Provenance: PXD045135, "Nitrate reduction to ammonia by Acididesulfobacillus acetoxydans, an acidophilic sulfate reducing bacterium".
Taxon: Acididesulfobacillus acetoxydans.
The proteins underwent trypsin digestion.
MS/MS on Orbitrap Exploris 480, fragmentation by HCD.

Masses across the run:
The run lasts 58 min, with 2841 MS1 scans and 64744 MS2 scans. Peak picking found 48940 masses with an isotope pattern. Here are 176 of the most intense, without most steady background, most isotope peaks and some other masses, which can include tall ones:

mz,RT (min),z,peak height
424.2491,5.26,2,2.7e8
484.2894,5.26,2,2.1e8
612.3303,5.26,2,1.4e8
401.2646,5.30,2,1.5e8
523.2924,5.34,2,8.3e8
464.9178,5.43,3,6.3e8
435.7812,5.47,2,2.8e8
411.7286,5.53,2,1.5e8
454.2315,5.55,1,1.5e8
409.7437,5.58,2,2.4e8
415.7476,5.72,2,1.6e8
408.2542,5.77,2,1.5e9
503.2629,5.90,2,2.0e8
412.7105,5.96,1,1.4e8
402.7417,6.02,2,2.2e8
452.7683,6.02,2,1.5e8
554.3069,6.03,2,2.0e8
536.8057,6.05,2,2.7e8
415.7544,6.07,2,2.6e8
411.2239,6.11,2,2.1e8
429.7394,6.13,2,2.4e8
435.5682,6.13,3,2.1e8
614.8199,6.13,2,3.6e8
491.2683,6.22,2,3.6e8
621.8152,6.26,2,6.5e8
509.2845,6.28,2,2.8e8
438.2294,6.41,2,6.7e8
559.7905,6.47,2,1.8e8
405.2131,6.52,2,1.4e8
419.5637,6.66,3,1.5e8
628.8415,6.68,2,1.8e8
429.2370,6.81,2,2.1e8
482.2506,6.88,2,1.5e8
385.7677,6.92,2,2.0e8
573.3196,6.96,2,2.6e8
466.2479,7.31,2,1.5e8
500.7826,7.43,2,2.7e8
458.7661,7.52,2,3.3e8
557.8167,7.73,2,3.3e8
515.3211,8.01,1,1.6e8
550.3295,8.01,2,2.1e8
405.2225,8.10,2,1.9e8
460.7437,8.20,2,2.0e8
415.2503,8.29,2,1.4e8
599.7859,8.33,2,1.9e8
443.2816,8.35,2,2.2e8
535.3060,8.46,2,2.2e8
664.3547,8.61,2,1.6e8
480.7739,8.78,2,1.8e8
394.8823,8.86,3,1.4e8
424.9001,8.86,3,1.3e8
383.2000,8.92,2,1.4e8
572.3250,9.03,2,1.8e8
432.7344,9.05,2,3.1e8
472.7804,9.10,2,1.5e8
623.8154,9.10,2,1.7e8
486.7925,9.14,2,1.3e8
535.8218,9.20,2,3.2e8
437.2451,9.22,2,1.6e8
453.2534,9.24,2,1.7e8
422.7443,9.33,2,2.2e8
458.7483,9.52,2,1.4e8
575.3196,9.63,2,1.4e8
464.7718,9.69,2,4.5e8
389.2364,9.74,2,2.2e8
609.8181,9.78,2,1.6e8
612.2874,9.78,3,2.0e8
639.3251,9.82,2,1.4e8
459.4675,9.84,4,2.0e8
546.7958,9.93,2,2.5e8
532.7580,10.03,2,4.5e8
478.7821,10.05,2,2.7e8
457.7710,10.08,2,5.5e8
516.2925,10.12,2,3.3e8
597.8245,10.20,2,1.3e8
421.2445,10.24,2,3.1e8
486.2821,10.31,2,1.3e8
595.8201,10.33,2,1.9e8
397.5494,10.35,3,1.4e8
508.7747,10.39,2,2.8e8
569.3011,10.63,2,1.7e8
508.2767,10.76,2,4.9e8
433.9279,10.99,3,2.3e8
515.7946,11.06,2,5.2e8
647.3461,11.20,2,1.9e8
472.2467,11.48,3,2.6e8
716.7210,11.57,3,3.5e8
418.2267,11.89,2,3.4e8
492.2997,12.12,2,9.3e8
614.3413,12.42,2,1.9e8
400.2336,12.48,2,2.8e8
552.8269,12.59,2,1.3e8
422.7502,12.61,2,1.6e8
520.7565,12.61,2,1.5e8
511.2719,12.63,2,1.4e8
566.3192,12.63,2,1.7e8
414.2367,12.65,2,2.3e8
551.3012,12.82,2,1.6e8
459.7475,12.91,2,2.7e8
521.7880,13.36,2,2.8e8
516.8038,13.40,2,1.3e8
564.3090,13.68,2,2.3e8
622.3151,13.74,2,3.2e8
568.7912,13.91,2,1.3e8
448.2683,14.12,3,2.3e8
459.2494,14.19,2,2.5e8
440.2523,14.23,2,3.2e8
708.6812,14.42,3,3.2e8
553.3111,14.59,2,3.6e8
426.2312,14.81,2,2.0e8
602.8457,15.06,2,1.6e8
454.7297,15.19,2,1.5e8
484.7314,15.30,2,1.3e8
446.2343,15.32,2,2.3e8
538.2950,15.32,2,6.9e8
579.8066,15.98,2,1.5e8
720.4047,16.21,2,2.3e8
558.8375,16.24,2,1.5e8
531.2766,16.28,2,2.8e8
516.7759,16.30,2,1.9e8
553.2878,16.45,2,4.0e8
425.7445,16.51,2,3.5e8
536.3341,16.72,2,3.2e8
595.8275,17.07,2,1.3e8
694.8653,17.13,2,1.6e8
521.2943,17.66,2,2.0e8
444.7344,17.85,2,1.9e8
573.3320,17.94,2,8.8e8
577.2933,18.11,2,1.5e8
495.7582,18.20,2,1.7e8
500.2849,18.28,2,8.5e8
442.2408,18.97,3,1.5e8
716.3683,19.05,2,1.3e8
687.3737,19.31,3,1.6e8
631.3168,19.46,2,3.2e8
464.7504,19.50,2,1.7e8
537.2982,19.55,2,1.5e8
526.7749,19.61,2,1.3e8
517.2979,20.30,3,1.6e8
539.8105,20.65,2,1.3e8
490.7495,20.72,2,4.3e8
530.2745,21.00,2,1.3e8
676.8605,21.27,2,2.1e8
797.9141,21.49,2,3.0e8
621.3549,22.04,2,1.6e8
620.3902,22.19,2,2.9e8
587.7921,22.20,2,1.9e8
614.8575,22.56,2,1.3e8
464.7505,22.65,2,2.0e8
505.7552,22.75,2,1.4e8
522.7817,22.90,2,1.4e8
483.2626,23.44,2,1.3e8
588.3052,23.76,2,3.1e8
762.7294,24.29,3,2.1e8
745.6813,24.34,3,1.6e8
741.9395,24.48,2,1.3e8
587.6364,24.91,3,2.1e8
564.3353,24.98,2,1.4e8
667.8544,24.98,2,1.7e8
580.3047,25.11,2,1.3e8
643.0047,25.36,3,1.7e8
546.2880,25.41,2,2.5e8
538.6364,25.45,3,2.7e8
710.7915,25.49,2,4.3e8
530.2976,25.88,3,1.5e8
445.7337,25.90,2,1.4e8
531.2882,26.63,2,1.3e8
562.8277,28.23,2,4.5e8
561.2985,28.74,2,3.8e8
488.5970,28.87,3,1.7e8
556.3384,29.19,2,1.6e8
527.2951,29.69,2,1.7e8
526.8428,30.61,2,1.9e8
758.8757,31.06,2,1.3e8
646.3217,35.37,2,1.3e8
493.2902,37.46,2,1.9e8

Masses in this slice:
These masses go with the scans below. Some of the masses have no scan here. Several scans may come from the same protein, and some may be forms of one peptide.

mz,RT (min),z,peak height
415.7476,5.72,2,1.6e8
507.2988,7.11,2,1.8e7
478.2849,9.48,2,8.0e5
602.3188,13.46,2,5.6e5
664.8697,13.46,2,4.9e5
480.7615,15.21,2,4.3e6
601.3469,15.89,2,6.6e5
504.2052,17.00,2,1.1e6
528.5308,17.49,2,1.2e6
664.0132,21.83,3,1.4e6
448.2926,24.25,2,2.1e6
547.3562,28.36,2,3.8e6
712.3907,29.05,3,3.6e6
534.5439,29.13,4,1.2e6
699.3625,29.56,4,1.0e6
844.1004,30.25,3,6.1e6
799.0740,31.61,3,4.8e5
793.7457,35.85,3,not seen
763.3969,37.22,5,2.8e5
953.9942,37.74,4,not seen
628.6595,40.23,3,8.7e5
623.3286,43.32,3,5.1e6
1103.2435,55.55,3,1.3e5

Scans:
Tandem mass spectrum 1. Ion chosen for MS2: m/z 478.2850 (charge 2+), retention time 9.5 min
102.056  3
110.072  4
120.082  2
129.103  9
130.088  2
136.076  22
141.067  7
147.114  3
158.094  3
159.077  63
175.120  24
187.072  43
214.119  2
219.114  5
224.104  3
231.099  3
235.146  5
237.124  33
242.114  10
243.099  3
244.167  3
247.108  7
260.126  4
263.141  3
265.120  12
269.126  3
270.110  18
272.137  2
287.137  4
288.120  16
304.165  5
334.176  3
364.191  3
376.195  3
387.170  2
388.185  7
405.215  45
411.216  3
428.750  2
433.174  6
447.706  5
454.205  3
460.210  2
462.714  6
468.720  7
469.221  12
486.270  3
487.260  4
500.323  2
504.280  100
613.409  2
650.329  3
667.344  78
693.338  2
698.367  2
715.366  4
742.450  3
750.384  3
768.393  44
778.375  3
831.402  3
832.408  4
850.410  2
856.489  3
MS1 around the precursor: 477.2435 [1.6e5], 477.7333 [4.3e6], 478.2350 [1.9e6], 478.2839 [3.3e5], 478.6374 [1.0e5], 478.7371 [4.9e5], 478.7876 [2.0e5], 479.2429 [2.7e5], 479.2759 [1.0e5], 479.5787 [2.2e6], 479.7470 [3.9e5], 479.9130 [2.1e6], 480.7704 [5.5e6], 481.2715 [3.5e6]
Matched peaks: 147.114 (y1), 244.167 (y2), 500.323 (y5), 613.409 (y6), 742.450 (y7), 856.489 (y8), 428.750 (y8^2), 214.119 (b2), 129.103 (y1-H2O), 130.088 (y1-NH3), 102.056 (E immonium)
Peptide: VNELGKAPK
Confidence: 0.70
Protein: Alanine-tRNA ligase (DEACI_0961, A0A8S0XCJ8), if the peptide is right

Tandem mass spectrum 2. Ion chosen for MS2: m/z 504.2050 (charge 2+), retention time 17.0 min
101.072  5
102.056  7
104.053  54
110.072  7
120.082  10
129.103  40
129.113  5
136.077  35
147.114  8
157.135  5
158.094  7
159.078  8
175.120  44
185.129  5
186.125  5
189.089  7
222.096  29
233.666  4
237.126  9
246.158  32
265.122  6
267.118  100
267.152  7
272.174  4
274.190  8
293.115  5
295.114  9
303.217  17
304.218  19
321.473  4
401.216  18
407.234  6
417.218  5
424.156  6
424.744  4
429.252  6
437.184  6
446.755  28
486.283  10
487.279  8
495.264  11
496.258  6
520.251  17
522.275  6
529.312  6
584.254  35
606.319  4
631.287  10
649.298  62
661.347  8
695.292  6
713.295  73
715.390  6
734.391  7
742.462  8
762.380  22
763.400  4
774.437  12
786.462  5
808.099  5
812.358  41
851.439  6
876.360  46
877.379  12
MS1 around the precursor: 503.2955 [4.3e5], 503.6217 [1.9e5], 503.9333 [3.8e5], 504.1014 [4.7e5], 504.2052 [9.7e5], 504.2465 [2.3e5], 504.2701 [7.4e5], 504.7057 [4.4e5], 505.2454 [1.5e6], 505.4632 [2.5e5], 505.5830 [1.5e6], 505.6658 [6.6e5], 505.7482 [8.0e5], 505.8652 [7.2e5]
Matched peaks: 175.120 (y1), 437.184 (y3), 584.254 (y4), 713.295 (y5), 876.360 (y6), 295.114 (b2), 424.156 (b3), 158.094 (y1-NH3), 520.251 (y4-CH4SO), 649.298 (y5-CH4SO), 695.292 (y5-H2O), 812.358 (y6-CH4SO), 267.118 (a2), 265.122 (int(YE-CO)), 293.115 (int(YE)), 102.056 (E immonium), 104.053 (M immonium), 120.082 (F immonium), 129.113 (R immonium), 136.077 (Y immonium)
Peptide: MYEFM[Oxidation]DR
Confidence: 0.98
Protein: Large ribosomal subunit protein uL5 (rplE, A0A8S0VVW0)

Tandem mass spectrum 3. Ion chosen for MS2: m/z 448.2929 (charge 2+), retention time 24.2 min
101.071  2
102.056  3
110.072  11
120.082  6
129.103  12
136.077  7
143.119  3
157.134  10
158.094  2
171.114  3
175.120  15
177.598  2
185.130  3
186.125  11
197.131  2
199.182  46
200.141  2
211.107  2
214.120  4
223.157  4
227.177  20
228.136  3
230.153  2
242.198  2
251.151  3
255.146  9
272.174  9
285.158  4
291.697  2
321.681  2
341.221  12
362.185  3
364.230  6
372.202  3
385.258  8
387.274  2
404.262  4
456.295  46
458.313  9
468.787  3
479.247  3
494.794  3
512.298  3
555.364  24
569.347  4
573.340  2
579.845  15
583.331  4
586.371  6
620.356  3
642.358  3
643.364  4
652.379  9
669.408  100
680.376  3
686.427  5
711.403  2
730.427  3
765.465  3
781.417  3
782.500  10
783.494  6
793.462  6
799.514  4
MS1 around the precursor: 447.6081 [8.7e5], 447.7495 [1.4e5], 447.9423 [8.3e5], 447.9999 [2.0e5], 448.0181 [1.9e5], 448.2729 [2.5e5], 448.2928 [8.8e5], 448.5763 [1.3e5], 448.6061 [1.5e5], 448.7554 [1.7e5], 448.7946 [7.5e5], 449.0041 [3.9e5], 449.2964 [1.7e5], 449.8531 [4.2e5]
Matched peaks: 175.120 (y1), 272.174 (y2), 385.258 (y3), 456.295 (y4), 555.364 (y5), 669.408 (y6), 782.500 (y7), 227.177 (b2), 341.221 (b3), 158.094 (y1-NH3), 255.146 (y2-NH3), 652.379 (y6-NH3), 765.465 (y7-NH3), 199.182 (a2), 143.119 (int(VA-CO)), 157.134 (int(AL-CO)), 171.114 (int(VA)), 185.130 (int(AL)), 186.125 (int(NV-CO)), 200.141 (int(LN-CO)), 214.120 (int(NV)), 228.136 (int(LN)), 285.158 (int(NVA))
Peptide: LLNVALPR
Confidence: 0.99
Protein: Large ribosomal subunit protein uL5 (rplE, A0A8S0VVW0)
Further peaks fit a co-eluting peptide: RLKDELQALVR (3+), giving 387.274 (y3), 458.313 (y4), 586.371 (y5), 642.358 (b5)

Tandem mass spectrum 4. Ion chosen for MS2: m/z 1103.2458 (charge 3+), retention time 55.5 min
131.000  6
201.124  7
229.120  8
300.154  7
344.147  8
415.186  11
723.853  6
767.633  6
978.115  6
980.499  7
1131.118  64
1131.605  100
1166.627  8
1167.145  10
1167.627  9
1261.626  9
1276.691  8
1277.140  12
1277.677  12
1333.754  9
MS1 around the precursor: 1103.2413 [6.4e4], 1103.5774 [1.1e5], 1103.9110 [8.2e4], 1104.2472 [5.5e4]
Matched peaks: 980.499 (y8), 1131.118 (y21^2), 1166.627 (y22^2), 1276.691 (y24^2), 229.120 (b2), 300.154 (b3), 415.186 (b4), 201.124 (a2), 344.147 (int(DLD))
Peptide: DLADLDLGYAPPFATAVDAVIQASYALENKR
Confidence: 0.60
Protein: Coenzyme A disulfide reductase (DEACI_2851, A0A8S0W420), if the peptide is right

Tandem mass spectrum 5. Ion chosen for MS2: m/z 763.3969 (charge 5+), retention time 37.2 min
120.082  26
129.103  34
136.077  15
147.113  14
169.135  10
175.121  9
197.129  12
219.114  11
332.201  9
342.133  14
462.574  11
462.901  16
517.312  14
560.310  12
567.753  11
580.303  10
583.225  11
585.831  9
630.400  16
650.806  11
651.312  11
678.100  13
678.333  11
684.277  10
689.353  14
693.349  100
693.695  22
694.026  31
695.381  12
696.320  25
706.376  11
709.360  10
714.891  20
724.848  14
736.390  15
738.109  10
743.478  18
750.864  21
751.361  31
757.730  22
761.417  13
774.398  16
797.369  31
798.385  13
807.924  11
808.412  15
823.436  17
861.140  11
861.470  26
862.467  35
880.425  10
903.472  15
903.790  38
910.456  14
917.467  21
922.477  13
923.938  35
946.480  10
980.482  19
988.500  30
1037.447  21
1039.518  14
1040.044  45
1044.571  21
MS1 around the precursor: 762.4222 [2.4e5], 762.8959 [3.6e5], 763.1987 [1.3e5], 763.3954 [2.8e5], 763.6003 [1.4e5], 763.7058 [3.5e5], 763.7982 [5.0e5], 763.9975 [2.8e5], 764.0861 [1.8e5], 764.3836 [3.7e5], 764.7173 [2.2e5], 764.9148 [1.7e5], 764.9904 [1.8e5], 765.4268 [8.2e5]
Matched peaks: 175.121 (y1), 580.303 (y10^2), 693.349 (y12^2), 462.574 (y12^3), 750.864 (y13^2), 1040.044 (y19^2), 693.695 (y19^3), 736.390 (y20^3), 583.225 (b5), 696.320 (b6), 1037.447 (b9), 567.753 (b10^2), 342.133 (int(PED)), 120.082 (F immonium), 694.026 (y19^3 isotope), 751.361 (y13^2 isotope)
Peptide: EMNHALPEDPVLFLKPPSALLDPEAEIERPAMSR
Confidence: 0.90
Protein: Fumarylacetoacetate (FAA) hydrolase family (DEACI_1397, A0A8S0W7S2)
Further peaks fit a co-eluting peptide: THMAQDIIENFADLEGQEVK (3+), giving 147.113 (y1), 560.310 (y5), 689.353 (y6), 797.369 (b7), 910.456 (b8), 917.467 (y8), 988.500 (y9)

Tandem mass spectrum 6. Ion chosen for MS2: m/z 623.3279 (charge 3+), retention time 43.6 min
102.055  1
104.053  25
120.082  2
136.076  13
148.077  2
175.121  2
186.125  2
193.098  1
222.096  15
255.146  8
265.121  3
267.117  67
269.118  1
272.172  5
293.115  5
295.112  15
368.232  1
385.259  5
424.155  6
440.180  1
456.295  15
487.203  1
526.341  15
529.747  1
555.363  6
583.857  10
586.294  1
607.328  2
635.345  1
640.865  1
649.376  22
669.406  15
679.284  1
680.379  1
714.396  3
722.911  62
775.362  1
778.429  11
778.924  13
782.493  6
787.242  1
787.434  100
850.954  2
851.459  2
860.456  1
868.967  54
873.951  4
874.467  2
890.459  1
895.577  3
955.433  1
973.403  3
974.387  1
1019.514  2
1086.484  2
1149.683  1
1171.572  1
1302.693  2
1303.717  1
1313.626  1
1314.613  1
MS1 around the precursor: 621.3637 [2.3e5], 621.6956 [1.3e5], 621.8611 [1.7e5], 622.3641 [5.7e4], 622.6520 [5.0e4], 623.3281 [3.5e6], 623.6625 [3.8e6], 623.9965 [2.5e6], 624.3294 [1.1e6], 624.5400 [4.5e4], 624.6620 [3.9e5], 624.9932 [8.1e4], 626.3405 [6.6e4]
Against scan 3, this peptide measures about 972.39 Da heavier. Recurring here: scan 3's y1, y2, y3, y4, y5, y6 and y7. Shifted by that mass: scan 3's b3 to 1313.626 (b10 here).
Matched peaks: 175.121 (y1), 272.172 (y2), 385.259 (y3), 456.295 (y4), 555.363 (y5), 669.406 (y6), 782.493 (y7), 895.577 (y8), 526.341 (y9^2), 583.857 (y10^2), 649.376 (y11^2), 722.911 (y12^2), 787.434 (y13^2), 868.967 (y14^2), 295.112 (b2), 424.155 (b3), 973.403 (b7), 487.203 (b7^2), 1086.484 (b8), 1313.626 (b10), 255.146 (y2-NH3), 368.232 (y3-NH3), 1149.683 (y10-NH3), 640.865 (y11-NH3^2), 714.396 (y12-NH3^2), 778.429 (y13-H2O^2), 778.924 (y13-NH3^2), 860.456 (y14-NH3^2), 267.117 (a2), 265.121 (int(YE-CO)), 293.115 (int(YE)), 102.055 (E immonium), 104.053 (M immonium), 120.082 (F immonium), 136.076 (Y immonium)
Peptide: MYEFMDRLLNVALPR
Confidence: 0.99
Protein: Large ribosomal subunit protein uL5 (rplE, A0A8S0VVW0)

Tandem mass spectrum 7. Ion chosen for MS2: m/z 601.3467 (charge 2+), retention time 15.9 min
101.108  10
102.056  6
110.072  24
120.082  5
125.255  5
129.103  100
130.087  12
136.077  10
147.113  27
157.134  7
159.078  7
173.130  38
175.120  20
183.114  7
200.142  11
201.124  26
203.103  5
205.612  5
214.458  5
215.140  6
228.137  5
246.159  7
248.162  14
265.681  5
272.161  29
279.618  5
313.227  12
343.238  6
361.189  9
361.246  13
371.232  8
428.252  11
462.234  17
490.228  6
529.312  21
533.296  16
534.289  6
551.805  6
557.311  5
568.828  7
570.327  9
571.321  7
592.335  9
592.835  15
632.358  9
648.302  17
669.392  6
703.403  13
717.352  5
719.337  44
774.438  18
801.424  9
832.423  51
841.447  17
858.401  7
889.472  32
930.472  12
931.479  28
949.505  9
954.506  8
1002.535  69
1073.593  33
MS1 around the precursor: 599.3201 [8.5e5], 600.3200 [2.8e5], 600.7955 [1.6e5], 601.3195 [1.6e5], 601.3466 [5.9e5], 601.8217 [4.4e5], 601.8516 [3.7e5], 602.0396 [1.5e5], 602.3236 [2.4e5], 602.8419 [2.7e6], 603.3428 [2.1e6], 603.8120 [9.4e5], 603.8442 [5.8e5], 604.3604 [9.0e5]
Matched peaks: 147.113 (y1), 248.162 (y2), 361.246 (y3), 533.296 (y5), 632.358 (y6), 703.403 (y7), 774.438 (y8), 889.472 (y9), 1073.593 (y11), 200.142 (b2), 313.227 (b3), 428.252 (b4), 570.327 (b6), 669.392 (b7), 841.447 (b9), 129.103 (y1-H2O), 130.087 (y1-NH3), 343.238 (y3-H2O), 183.114 (b2-NH3), 101.108 (a1), 592.335 (p-H2O^2), 592.835 (p-NH3^2), 228.137 (int(AVG))
Peptide: KAIDAAVGDLTK
Confidence: 0.99
Protein: Large ribosomal subunit protein uL5 (rplE, A0A8S0VVW0)

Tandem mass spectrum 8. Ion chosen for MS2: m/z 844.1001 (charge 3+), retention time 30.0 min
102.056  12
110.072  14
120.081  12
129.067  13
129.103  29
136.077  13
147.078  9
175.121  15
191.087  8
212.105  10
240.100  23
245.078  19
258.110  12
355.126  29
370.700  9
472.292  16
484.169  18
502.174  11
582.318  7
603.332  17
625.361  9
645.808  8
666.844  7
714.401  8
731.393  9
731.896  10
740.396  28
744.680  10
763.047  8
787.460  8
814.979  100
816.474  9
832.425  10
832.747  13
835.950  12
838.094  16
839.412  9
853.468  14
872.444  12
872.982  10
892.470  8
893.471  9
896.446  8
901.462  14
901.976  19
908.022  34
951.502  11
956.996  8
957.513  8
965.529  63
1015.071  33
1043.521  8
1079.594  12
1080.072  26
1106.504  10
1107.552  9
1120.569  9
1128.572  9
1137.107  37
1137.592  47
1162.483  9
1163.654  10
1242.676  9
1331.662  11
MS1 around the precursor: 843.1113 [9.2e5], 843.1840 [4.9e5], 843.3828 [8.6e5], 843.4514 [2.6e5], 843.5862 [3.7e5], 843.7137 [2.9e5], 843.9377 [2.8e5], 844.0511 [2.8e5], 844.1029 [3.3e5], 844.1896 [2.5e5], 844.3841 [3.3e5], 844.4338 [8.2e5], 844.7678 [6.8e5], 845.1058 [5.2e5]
Matched peaks: 175.121 (y1), 472.292 (y4), 603.332 (y5), 740.396 (y6), 370.700 (y6^2), 853.468 (y7), 1163.654 (y10), 582.318 (y10^2), 814.979 (y14^2), 908.022 (y16^2), 965.529 (y17^2), 1015.071 (y18^2), 1079.594 (y19^2), 1137.107 (y20^2), 258.110 (b2), 502.174 (b4), 839.412 (b15^2), 956.996 (y17-NH3^2), 1128.572 (y20-NH3^2), 240.100 (b2-H2O), 355.126 (b3-H2O), 484.169 (b4-H2O), 102.056 (a1), 838.094 (p-H2O^3), 212.105 (int(PN)), 245.078 (int(DE)), 110.072 (H immonium)
Peptide: EQDEVDADPLRVPNVIHMPLSR
Confidence: 0.99
Protein: Coenzyme A disulfide reductase (DEACI_2851, A0A8S0W420)

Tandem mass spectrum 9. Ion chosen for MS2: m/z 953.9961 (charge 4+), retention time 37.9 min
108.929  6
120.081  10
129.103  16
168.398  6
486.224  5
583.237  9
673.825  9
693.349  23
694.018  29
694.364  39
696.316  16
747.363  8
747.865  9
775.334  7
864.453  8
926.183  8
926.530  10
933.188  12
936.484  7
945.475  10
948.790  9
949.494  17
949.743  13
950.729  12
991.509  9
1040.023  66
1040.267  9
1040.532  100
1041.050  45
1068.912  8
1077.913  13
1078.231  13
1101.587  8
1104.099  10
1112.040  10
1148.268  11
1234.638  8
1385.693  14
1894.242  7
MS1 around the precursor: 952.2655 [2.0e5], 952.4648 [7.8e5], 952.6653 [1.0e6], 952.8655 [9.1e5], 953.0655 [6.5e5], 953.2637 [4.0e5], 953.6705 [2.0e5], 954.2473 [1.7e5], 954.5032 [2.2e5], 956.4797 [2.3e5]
Same neutral mass as scan 5, in a different charge state. Recurring here: that scan's b5, b6, y12^2 and y19^2.
Matched peaks: 1385.693 (y12), 693.349 (y12^2), 991.509 (y18^2), 1040.023 (y19^2), 1104.099 (y20^2), 926.183 (y25^3), 583.237 (b5), 696.316 (b6), 673.825 (b12^2), 747.363 (b13^2), 949.494 (p-H2O^4), 949.743 (p-NH3^4), 120.081 (F immonium), 747.865 (b13^2 isotope), 1040.532 (y19^2 isotope)
Peptide: EMNHALPEDPVLFLKPPSALLDPEAEIERPAMSR
Confidence: 0.90
Protein: Fumarylacetoacetate (FAA) hydrolase family (DEACI_1397, A0A8S0W7S2)

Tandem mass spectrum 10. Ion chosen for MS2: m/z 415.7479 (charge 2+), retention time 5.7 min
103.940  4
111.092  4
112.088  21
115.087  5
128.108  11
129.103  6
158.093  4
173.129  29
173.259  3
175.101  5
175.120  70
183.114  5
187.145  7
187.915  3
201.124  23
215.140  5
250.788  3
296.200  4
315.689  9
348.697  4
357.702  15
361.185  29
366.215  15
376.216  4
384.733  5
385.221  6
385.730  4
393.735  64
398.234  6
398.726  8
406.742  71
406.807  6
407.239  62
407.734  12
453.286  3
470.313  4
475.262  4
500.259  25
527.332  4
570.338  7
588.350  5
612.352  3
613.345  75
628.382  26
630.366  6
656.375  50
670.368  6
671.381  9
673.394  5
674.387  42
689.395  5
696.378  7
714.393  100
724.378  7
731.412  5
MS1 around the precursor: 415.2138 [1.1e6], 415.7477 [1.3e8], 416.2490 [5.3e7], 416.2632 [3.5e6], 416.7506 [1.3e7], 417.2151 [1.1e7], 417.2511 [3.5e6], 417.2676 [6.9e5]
Matched peaks: 175.120 (y1), 361.185 (y3), 630.366 (y5), 315.689 (y5^2), 731.412 (y6), 366.215 (y6^2), 201.124 (b2), 470.313 (b4), 527.332 (b5), 656.375 (b6), 158.093 (y1-NH3), 500.259 (y4-NH3), 613.345 (y5-NH3), 714.393 (y6-NH3), 357.702 (y6-NH3^2), 183.114 (b2-H2O), 296.200 (b3-H2O), 453.286 (b4-NH3), 173.129 (a2), 628.382 (a6), 406.742 (p-H2O^2), 407.239 (p-NH3^2), 187.145 (int(TL-CO)), 215.140 (int(TL)), 112.088 (R-NH3 immonium)
Peptide: VTLRGER
Confidence: 0.95
Protein: Large ribosomal subunit protein uL5 (rplE, A0A8S0VVW0)

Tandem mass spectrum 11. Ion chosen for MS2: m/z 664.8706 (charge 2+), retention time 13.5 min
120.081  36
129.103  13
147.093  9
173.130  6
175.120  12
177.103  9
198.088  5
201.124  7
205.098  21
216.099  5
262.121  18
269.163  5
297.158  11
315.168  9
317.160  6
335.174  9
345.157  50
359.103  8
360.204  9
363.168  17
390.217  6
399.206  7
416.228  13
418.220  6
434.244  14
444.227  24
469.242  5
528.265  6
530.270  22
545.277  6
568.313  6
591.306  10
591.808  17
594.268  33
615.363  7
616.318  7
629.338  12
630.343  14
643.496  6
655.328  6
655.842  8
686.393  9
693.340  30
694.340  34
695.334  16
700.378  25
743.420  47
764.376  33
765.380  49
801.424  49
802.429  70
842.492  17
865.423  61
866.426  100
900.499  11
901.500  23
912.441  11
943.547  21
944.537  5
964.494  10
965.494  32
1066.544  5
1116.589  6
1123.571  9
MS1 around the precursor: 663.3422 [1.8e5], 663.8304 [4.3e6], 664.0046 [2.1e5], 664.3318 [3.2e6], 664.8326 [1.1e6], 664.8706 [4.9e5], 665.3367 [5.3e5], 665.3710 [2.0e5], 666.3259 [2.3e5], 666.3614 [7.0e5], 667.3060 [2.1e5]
Matched peaks: 175.120 (y1), 615.363 (y6), 686.393 (y7), 743.420 (y8), 842.492 (y9), 943.547 (y10), 315.168 (b4), 297.158 (b4-H2O), 469.242 (b6-H2O), 568.313 (b7-H2O)
Peptide: IGSGATVGAGAVVNR
Confidence: 0.90
Protein: Bacterial transferase hexapeptide (Six repeats) (DEACI_2083, A0A8S0Y4Q8)
Further peaks fit a co-eluting peptide: FGGTVTAVSM[Oxidation]GGAR (2+), giving 205.098 (b2), 262.121 (b3), 360.204 (y4), 363.168 (b4), 594.268 (y6), 693.340 (y7), 764.376 (y8), 865.423 (y9), 964.494 (y10)

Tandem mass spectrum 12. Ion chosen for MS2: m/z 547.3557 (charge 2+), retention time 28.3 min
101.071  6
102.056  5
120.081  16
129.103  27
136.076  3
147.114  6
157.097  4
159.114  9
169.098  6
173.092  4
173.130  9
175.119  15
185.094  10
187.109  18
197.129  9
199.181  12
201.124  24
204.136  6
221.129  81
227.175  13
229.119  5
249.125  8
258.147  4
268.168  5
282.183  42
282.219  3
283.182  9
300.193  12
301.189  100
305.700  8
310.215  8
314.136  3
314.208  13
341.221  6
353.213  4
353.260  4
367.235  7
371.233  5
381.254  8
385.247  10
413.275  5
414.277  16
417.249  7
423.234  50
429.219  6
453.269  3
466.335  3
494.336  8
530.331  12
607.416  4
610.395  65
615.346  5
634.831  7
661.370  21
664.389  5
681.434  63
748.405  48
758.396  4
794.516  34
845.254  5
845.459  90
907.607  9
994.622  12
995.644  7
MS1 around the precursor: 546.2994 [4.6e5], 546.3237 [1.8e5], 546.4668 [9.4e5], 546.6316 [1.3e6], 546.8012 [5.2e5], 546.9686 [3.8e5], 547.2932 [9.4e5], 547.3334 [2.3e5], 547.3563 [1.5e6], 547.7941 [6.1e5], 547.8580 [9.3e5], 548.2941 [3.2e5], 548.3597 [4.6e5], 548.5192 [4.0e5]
Matched peaks: 147.114 (y1), 204.136 (y2), 301.189 (y3), 414.277 (y4), 610.395 (y6), 305.700 (y6^2), 681.434 (y7), 341.221 (y7^2), 794.516 (y8), 907.607 (y9), 187.109 (b2), 300.193 (b3), 413.275 (b4), 129.103 (y1-H2O), 169.098 (b2-H2O), 282.183 (b3-H2O), 159.114 (a2), 173.130 (int(SL-CO)), 197.129 (int(PV)), 199.181 (int(LL-CO)), 201.124 (int(SL)), 227.175 (int(LL)), 268.168 (int(APV)), 310.215 (int(PVL)), 314.208 (int(SLL)), 367.235 (int(VLPG)), 381.254 (int(LAPV)), 385.247 (int(SLLA))
Peptide: VSLLAPVLPGK
Confidence: 0.99
Protein: Fumarylacetoacetate (FAA) hydrolase family (DEACI_1397, A0A8S0W7S2)
Further peaks fit a co-eluting peptide: TFPSMLIER (2+), giving 175.119 (y1), 249.125 (b2), 417.249 (y3), 530.331 (y4), 661.370 (y5), 748.405 (y6), 845.459 (y7)

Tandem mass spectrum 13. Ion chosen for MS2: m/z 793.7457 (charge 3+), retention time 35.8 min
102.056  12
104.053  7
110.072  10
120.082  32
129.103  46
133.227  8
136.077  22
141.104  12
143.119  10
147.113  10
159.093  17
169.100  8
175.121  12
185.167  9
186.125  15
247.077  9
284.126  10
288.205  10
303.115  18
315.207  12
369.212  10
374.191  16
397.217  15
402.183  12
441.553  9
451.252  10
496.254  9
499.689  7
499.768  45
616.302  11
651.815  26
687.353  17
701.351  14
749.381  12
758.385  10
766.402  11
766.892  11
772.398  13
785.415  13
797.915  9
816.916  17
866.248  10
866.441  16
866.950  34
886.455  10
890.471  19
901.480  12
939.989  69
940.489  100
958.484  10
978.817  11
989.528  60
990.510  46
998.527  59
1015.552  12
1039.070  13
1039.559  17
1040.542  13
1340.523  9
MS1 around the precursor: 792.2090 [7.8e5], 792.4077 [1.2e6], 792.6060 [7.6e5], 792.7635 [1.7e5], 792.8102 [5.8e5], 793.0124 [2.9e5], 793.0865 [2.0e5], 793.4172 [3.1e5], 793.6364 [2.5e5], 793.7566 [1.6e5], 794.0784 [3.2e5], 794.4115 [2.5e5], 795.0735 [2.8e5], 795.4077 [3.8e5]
Matched peaks: 175.121 (y1), 288.205 (y2), 1015.552 (y8), 766.402 (y13^2), 816.916 (y14^2), 866.441 (y15^2), 939.989 (y16^2), 989.528 (y17^2), 1039.070 (y18^2), 303.115 (b3), 402.183 (b4), 998.527 (y8-NH3), 499.768 (y8-NH3^2), 374.191 (a4), 102.056 (E immonium), 104.053 (M immonium), 120.082 (F immonium), 940.489 (y16^2 isotope)
Peptide: GMNVVFVTTAQTDEEARELLR
Confidence: 0.90
Protein: Large ribosomal subunit protein uL5 (rplE, A0A8S0VVW0)

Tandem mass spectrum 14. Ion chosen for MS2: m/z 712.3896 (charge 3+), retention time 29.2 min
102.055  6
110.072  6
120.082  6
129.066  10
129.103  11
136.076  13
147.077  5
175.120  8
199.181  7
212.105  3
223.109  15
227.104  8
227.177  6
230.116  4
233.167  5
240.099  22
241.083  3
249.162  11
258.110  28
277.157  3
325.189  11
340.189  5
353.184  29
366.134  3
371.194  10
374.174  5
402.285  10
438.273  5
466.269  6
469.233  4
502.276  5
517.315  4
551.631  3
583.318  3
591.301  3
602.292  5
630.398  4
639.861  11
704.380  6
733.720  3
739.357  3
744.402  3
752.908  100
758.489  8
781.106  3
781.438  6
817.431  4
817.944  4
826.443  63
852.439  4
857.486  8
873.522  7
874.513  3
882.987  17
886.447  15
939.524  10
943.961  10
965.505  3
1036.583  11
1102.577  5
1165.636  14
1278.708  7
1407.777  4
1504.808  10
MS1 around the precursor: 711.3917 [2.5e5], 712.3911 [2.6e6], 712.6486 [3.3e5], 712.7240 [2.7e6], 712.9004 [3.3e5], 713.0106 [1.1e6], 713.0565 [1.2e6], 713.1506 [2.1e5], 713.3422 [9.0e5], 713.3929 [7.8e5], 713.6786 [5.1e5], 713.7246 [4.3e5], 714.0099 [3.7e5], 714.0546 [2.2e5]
Matched peaks: 175.120 (y1), 402.285 (y3), 517.315 (y4), 630.398 (y5), 758.489 (y6), 873.522 (y7), 1036.583 (y8), 1165.636 (y9), 583.318 (y9^2), 1278.708 (y10), 639.861 (y10^2), 704.380 (y11^2), 1504.808 (y12), 752.908 (y12^2), 826.443 (y13^2), 882.987 (y14^2), 939.524 (y15^2), 258.110 (b2), 371.194 (b3), 744.402 (y12-NH3^2), 817.431 (y13-H2O^2), 240.099 (b2-H2O), 241.083 (b2-NH3), 353.184 (b3-H2O), 466.269 (b4-H2O), 102.055 (a1), 230.116 (a2), 199.181 (int(II-CO)), 227.104 (int(PE)), 227.177 (int(II)), 340.189 (int(PEI)), 374.174 (int(FPE)), 469.233 (int(PEIE)), 120.082 (F immonium), 136.076 (Y immonium)
Peptide: EQIIFPEIEYDKIDKVR
Confidence: 0.99
Protein: Large ribosomal subunit protein uL5 (rplE, A0A8S0VVW0)

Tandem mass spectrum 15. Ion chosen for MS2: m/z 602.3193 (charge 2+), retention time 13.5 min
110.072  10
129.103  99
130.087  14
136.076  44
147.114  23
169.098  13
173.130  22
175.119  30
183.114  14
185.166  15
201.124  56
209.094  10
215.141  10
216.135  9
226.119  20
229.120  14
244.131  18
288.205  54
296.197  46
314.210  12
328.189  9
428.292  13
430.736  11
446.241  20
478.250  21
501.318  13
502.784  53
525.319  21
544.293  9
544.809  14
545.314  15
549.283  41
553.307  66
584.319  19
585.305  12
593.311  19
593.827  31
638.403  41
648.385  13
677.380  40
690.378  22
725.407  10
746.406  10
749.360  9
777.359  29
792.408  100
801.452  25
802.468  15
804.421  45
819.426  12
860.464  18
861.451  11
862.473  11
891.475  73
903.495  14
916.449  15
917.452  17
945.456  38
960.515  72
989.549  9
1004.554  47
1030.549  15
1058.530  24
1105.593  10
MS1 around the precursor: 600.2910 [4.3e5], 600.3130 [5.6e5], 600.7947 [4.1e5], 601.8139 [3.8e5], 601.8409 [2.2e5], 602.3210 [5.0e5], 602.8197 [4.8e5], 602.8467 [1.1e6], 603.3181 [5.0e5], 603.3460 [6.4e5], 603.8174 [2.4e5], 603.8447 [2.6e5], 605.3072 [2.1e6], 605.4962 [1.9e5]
Matched peaks: 175.119 (y1), 288.205 (y2), 690.378 (y6), 804.421 (y7), 903.495 (y8), 960.515 (y9), 544.809 (y10^2), 244.131 (b2), 916.449 (b9), 226.119 (b2-H2O), 216.135 (a2), 593.311 (p-H2O^2), 545.314 (y10^2 isotope), 917.452 (b9 isotope)
Peptide: DKGVNSISDLR
Confidence: 0.90
Protein: NLPA lipoprotein (DEACI_1400, A0A8S0XW15)
Further peaks fit a co-eluting peptide: VTLVDKAAMTR (2+), giving 201.124 (b2), 314.210 (b3), 478.250 (y4), 549.283 (y5), 677.380 (y6), 792.408 (y7), 891.475 (y8), 1004.554 (y9)

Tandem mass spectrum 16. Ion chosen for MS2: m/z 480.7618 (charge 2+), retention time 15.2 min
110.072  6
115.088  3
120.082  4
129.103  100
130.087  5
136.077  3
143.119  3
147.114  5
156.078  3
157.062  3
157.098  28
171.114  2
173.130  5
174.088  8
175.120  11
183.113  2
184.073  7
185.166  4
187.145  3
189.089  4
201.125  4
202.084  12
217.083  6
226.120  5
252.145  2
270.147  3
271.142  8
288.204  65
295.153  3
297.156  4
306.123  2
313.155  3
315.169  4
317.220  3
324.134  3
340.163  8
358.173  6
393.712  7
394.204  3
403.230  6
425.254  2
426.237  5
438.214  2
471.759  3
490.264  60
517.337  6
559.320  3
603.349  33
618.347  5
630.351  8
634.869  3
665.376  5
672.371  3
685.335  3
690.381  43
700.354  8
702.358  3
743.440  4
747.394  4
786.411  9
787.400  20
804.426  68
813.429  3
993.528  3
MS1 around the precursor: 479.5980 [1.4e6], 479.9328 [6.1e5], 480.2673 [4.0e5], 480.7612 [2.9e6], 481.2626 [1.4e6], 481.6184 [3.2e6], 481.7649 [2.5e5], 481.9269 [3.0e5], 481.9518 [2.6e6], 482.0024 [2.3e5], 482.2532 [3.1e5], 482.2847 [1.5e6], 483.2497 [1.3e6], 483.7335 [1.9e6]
Compared with scan 15, this peptide measures about 243.12 Da lighter. Shared peaks include scan 15's y1, y2, y6 and y7.
Matched peaks: 175.120 (y1), 288.204 (y2), 403.230 (y3), 490.264 (y4), 603.349 (y5), 690.381 (y6), 804.426 (y7), 157.098 (b2), 271.142 (b3), 358.173 (b4), 672.371 (y6-H2O), 787.400 (y7-NH3), 393.712 (y7-H2O^2), 394.204 (y7-NH3^2), 340.163 (b4-H2O), 129.103 (a2), 471.759 (p-H2O^2), 173.130 (int(SI-CO)), 174.088 (int(NS-CO)), 183.113 (int(SI-H2O)), 184.073 (int(NS-H2O)), 201.125 (int(SI)), 202.084 (int(NS)), 297.156 (int(NSI-H2O)), 315.169 (int(NSI))
Peptide: GVNSISDLR
Confidence: 0.99
Protein: NLPA lipoprotein (DEACI_1400, A0A8S0XW15)
Further peaks fit a co-eluting peptide: IDRENGKISLGLK (3+), giving 147.114 (y1), 317.220 (y3), 517.337 (y5), 685.335 (b6), 813.429 (b7)

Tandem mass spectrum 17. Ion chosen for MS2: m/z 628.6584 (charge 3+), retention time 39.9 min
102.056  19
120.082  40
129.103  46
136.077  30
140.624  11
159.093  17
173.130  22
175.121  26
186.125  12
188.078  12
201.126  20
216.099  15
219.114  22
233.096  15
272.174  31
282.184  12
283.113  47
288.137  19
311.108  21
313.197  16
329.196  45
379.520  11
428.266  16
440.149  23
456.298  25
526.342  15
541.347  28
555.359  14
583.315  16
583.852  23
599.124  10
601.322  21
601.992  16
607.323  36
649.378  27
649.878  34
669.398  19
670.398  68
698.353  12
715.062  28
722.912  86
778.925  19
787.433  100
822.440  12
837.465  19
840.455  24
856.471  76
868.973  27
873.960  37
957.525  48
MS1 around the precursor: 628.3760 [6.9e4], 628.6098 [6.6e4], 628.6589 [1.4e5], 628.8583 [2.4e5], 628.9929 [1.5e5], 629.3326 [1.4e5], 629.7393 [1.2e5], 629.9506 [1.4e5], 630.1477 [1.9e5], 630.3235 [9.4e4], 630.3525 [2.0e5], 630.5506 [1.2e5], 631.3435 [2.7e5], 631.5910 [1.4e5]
Against scan 6, this peptide measures about 15.99 Da heavier. The peaks in common include that scan's y5, y6, y9^2, y10^2, y11^2, y12^2, y13^2 and y14^2. Shifted by that mass: scan 6's b2 to 311.108, b3 to 440.149.
Matched peaks: 175.121 (y1), 272.174 (y2), 456.298 (y4), 555.359 (y5), 669.398 (y6), 526.342 (y9^2), 583.852 (y10^2), 649.378 (y11^2), 722.912 (y12^2), 787.433 (y13^2), 868.973 (y14^2), 311.108 (b2), 440.149 (b3), 778.925 (y13-NH3^2), 283.113 (a2), 607.323 (p-CH4SO^3), 282.184 (int(ALP)), 102.056 (E immonium), 120.082 (F immonium), 136.077 (Y immonium), 649.878 (y11^2 isotope)
Peptide: M[Oxidation]YEFMDRLLNVALPR
Confidence: 0.99
Protein: Large ribosomal subunit protein uL5 (rplE, A0A8S0VVW0)
Further peaks fit a co-eluting peptide: LSVTWELVPGR (2+), giving 201.126 (b2), 329.196 (y3), 428.266 (y4), 541.347 (y5), 856.471 (y7), 957.525 (y8)

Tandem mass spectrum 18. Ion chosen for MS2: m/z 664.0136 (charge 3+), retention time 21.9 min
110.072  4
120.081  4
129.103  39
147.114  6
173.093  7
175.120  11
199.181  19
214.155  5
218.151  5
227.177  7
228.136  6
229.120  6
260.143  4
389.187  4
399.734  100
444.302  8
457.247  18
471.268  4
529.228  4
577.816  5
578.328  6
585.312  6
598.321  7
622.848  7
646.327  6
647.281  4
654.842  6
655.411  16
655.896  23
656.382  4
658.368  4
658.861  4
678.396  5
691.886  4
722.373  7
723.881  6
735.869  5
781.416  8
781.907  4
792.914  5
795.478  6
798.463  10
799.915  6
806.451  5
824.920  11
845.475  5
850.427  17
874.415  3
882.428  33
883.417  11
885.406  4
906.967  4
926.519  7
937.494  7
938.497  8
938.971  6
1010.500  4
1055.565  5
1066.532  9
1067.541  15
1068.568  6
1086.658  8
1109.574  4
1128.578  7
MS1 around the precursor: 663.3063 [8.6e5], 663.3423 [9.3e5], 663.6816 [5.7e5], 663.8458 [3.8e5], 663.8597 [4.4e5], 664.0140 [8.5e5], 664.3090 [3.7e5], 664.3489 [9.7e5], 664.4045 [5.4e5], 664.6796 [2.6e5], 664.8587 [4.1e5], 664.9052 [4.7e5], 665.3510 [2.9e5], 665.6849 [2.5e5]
Matched peaks: 175.120 (y1), 622.848 (y10^2), 658.368 (y11^2), 723.881 (y12^2), 824.920 (y14^2), 882.428 (y15^2), 938.971 (y16^2), 227.177 (b2), 1055.565 (b10), 691.886 (y12-CH4SO^2), 792.914 (y14-CH4SO^2), 850.427 (y15-CH4SO^2), 906.967 (y16-CH4SO^2), 199.181 (a2)
Peptide: LLDSDMAPLVAREM[Oxidation]EKR
Confidence: 0.90
Protein: Coenzyme A disulfide reductase (DEACI_2851, A0A8S0W420)
Further peaks fit a co-eluting peptide: MKEMQAYIGVR (2+), giving 260.143 (b2), 389.187 (b3), 678.396 (y6), 806.451 (y7), 937.494 (y8)

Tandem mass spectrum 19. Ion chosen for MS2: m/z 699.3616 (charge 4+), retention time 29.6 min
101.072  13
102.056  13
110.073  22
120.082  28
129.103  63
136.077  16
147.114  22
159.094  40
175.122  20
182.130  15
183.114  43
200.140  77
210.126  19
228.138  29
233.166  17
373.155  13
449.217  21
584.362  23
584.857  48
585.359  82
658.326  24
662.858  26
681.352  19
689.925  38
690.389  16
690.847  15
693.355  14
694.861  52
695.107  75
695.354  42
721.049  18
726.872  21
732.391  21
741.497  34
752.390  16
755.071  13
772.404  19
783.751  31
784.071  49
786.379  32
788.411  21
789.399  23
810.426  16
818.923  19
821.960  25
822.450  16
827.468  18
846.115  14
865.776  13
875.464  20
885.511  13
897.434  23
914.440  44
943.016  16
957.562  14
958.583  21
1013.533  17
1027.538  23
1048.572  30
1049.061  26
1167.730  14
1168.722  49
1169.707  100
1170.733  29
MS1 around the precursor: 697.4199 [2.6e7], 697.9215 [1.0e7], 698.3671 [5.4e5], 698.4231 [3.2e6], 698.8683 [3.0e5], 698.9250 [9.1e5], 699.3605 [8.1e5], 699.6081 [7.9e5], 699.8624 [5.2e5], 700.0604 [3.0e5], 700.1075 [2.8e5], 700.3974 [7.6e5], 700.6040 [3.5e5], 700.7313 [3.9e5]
Matched peaks: 147.114 (y1), 658.326 (y6), 786.379 (y7), 914.440 (y8), 1027.538 (y9), 662.858 (y12^2), 732.391 (y20^3), 228.138 (b2), 129.103 (y1-H2O), 159.094 (y3-H2O^2), 897.434 (y8-NH3), 449.217 (y8-NH3^2), 210.126 (b2-H2O), 681.352 (b6-H2O), 752.390 (b7-H2O), 726.872 (b13-H2O^2), 818.923 (b15-H2O^2), 875.464 (b16-H2O^2), 101.072 (a1), 200.140 (a2), 694.861 (p-H2O^4), 695.107 (p-NH3^4), 373.155 (int(ADW)), 102.056 (E immonium), 110.073 (H immonium), 695.354 (p-NH3^4 isotope)
Peptide: QVADWVASEIKQDPSLLQQDAHTSK
Confidence: 0.90
Protein: NLPA lipoprotein (DEACI_1400, A0A8S0XW15)

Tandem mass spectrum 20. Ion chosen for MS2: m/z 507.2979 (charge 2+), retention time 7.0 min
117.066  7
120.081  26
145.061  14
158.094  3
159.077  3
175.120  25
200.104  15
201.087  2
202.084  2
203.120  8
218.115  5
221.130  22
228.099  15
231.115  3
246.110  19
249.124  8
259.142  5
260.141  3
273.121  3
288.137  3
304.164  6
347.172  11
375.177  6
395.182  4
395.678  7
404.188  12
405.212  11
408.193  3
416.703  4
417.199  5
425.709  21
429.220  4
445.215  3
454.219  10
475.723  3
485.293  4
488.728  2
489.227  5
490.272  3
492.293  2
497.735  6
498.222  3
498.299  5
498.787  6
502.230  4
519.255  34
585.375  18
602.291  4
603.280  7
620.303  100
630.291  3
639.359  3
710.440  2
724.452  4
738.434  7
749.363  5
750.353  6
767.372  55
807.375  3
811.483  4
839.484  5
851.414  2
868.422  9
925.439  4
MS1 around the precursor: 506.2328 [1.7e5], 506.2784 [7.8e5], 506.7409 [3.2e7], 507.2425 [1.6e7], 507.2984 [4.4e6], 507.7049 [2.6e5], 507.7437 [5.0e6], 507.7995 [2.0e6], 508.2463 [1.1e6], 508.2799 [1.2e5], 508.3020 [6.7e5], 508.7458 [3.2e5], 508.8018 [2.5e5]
Matched peaks: 175.120 (y1), 585.375 (y5), 145.061 (b2), 273.121 (b3), 429.220 (b4), 639.359 (b6), 738.434 (b7), 839.484 (b8), 158.094 (y1-NH3), 259.142 (y2-NH3), 724.452 (y6-NH3), 117.066 (a2), 710.440 (a7), 811.483 (a8), 498.299 (p-H2O^2), 498.787 (p-NH3^2)
Peptide: SGQRPIVTR
Confidence: 0.99
Protein: Large ribosomal subunit protein uL5 (rplE, A0A8S0VVW0)

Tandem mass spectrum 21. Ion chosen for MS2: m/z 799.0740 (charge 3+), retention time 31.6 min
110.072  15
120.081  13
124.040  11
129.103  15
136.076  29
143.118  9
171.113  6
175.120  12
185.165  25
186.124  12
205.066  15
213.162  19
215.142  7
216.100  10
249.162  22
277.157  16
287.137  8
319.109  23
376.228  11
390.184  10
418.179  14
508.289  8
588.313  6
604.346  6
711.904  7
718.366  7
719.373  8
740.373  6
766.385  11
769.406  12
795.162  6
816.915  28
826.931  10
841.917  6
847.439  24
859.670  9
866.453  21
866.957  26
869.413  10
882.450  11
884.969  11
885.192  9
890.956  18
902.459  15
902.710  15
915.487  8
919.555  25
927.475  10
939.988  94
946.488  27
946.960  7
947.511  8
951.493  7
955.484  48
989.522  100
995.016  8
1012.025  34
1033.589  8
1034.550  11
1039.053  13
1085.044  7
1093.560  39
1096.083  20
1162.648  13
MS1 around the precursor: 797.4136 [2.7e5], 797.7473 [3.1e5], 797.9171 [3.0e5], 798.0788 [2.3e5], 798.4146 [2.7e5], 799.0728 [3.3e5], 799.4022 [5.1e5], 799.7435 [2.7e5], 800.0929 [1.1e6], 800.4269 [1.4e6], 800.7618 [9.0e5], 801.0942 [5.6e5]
Compared with scan 13, the neutral mass is about 15.98 Da heavier. The peaks in common include scan 13's y1, y14^2, y15^2, y16^2, y17^2 and y18^2. Moved by the same mass: that scan's b3 to 319.109.
Matched peaks: 175.120 (y1), 508.289 (y8^2), 816.915 (y14^2), 866.453 (y15^2), 939.988 (y16^2), 989.522 (y17^2), 1039.053 (y18^2), 1096.083 (y19^2), 205.066 (b2), 319.109 (b3), 418.179 (b4), 390.184 (a4), 120.081 (F immonium), 866.957 (y15^2 isotope)
Peptide: GM[Oxidation]NVVFVTTAQTDEEARELLR
Confidence: 0.90
Protein: Large ribosomal subunit protein uL5 (rplE, A0A8S0VVW0)

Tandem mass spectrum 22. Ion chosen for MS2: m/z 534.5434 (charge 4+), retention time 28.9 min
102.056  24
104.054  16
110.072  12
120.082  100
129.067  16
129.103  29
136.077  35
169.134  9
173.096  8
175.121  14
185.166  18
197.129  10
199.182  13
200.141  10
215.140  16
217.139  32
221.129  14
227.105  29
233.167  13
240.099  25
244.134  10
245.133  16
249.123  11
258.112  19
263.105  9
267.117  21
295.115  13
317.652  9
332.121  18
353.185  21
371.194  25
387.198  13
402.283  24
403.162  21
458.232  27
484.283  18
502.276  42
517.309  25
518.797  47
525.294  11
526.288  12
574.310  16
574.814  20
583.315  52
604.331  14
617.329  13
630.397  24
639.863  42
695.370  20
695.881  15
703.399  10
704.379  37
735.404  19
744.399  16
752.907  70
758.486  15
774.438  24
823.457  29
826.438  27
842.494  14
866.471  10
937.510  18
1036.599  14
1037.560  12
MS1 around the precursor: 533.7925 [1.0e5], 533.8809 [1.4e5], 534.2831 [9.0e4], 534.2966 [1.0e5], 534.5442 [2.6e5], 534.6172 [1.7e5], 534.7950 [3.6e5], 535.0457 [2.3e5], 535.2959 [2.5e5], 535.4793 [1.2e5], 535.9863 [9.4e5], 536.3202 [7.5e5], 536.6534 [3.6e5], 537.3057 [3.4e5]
The same neutral mass as scan 14, in a different charge state and at about the same time. Shared peaks include that scan's y4, y5, y6, y9^2, y10^2, y11^2, y12^2 and y13^2.
Matched peaks: 175.121 (y1), 402.283 (y3), 517.309 (y4), 630.397 (y5), 758.486 (y6), 518.797 (y8^2), 583.315 (y9^2), 639.863 (y10^2), 704.379 (y11^2), 752.907 (y12^2), 502.276 (y12^3), 826.438 (y13^2), 258.112 (b2), 371.194 (b3), 484.283 (b4), 574.310 (y9-H2O^2), 695.370 (y11-H2O^2), 744.399 (y12-NH3^2), 240.099 (b2-H2O), 353.185 (b3-H2O), 102.056 (a1), 227.105 (int(PE)), 120.082 (F immonium), 136.077 (Y immonium), 574.814 (y9-H2O^2 isotope)
Peptide: EQIIFPEIEYDKIDKVR
Confidence: 0.99
Protein: Large ribosomal subunit protein uL5 (rplE, A0A8S0VVW0)

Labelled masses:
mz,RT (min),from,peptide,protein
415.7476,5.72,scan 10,VTLRGER,rplE
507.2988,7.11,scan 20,SGQRPIVTR,rplE
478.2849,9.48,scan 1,VNELGKAPK (uncertain),"Alanine-tRNA ligase (A0A8S0XCJ8), if the peptide is right"
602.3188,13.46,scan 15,DKGVNSISDLR,NLPA lipoprotein (A0A8S0XW15)
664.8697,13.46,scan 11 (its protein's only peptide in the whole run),IGSGATVGAGAVVNR,Bacterial transferase hexapeptide (Six repeats) (A0A8S0Y4Q8) (rests on one peptide)
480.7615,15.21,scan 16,GVNSISDLR,NLPA lipoprotein (A0A8S0XW15)
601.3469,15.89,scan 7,KAIDAAVGDLTK,rplE
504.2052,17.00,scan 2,MYEFM[Oxidation]DR,rplE
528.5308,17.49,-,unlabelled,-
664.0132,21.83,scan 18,LLDSDMAPLVAREM[Oxidation]EKR,Coenzyme A disulfide reductase (A0A8S0W420)
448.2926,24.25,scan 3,LLNVALPR,rplE
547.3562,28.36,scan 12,VSLLAPVLPGK,Fumarylacetoacetate (FAA) hydrolase family (A0A8S0W7S2)
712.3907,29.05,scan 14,EQIIFPEIEYDKIDKVR,rplE
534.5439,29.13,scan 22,EQIIFPEIEYDKIDKVR,rplE
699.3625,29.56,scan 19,QVADWVASEIKQDPSLLQQDAHTSK,NLPA lipoprotein (A0A8S0XW15)
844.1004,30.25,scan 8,EQDEVDADPLRVPNVIHMPLSR,Coenzyme A disulfide reductase (A0A8S0W420)
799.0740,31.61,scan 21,GM[Oxidation]NVVFVTTAQTDEEARELLR,rplE
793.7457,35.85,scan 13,GMNVVFVTTAQTDEEARELLR,rplE
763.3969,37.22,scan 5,EMNHALPEDPVLFLKPPSALLDPEAEIERPAMSR,Fumarylacetoacetate (FAA) hydrolase family (A0A8S0W7S2)
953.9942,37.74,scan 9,EMNHALPEDPVLFLKPPSALLDPEAEIERPAMSR,Fumarylacetoacetate (FAA) hydrolase family (A0A8S0W7S2)
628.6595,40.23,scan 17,M[Oxidation]YEFMDRLLNVALPR,rplE
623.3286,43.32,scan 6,MYEFMDRLLNVALPR,rplE
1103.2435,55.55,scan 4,DLADLDLGYAPPFATAVDAVIQASYALENKR (uncertain),"Coenzyme A disulfide reductase (A0A8S0W420), if the peptide is right"

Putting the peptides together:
- Scans 2, 3, 6, 7, 10, 13, 14, 17, 20, 21 and 22: 8 peptides of Large ribosomal subunit protein uL5 (rplE, A0A8S0VVW0). These scans cover residues 48-59, 61-69, 89-110 and 134-171 of its 179 residues.
- Scans 5, 9 and 12: 2 peptides of Fumarylacetoacetate (FAA) hydrolase family (DEACI_1397, A0A8S0W7S2). These scans cover residues 46-56 and 70-103 of its 251 residues.
- Scans 8 and 18: 2 peptides of Coenzyme A disulfide reductase (DEACI_2851, A0A8S0W420). These scans cover residues 195-211 and 485-506 of its 559 residues. Scan 4 may belong here too.
- Scans 15, 16 and 19: 3 peptides of NLPA lipoprotein (DEACI_1400, A0A8S0XW15). These scans cover residues 125-135 and 258-282 of its 340 residues.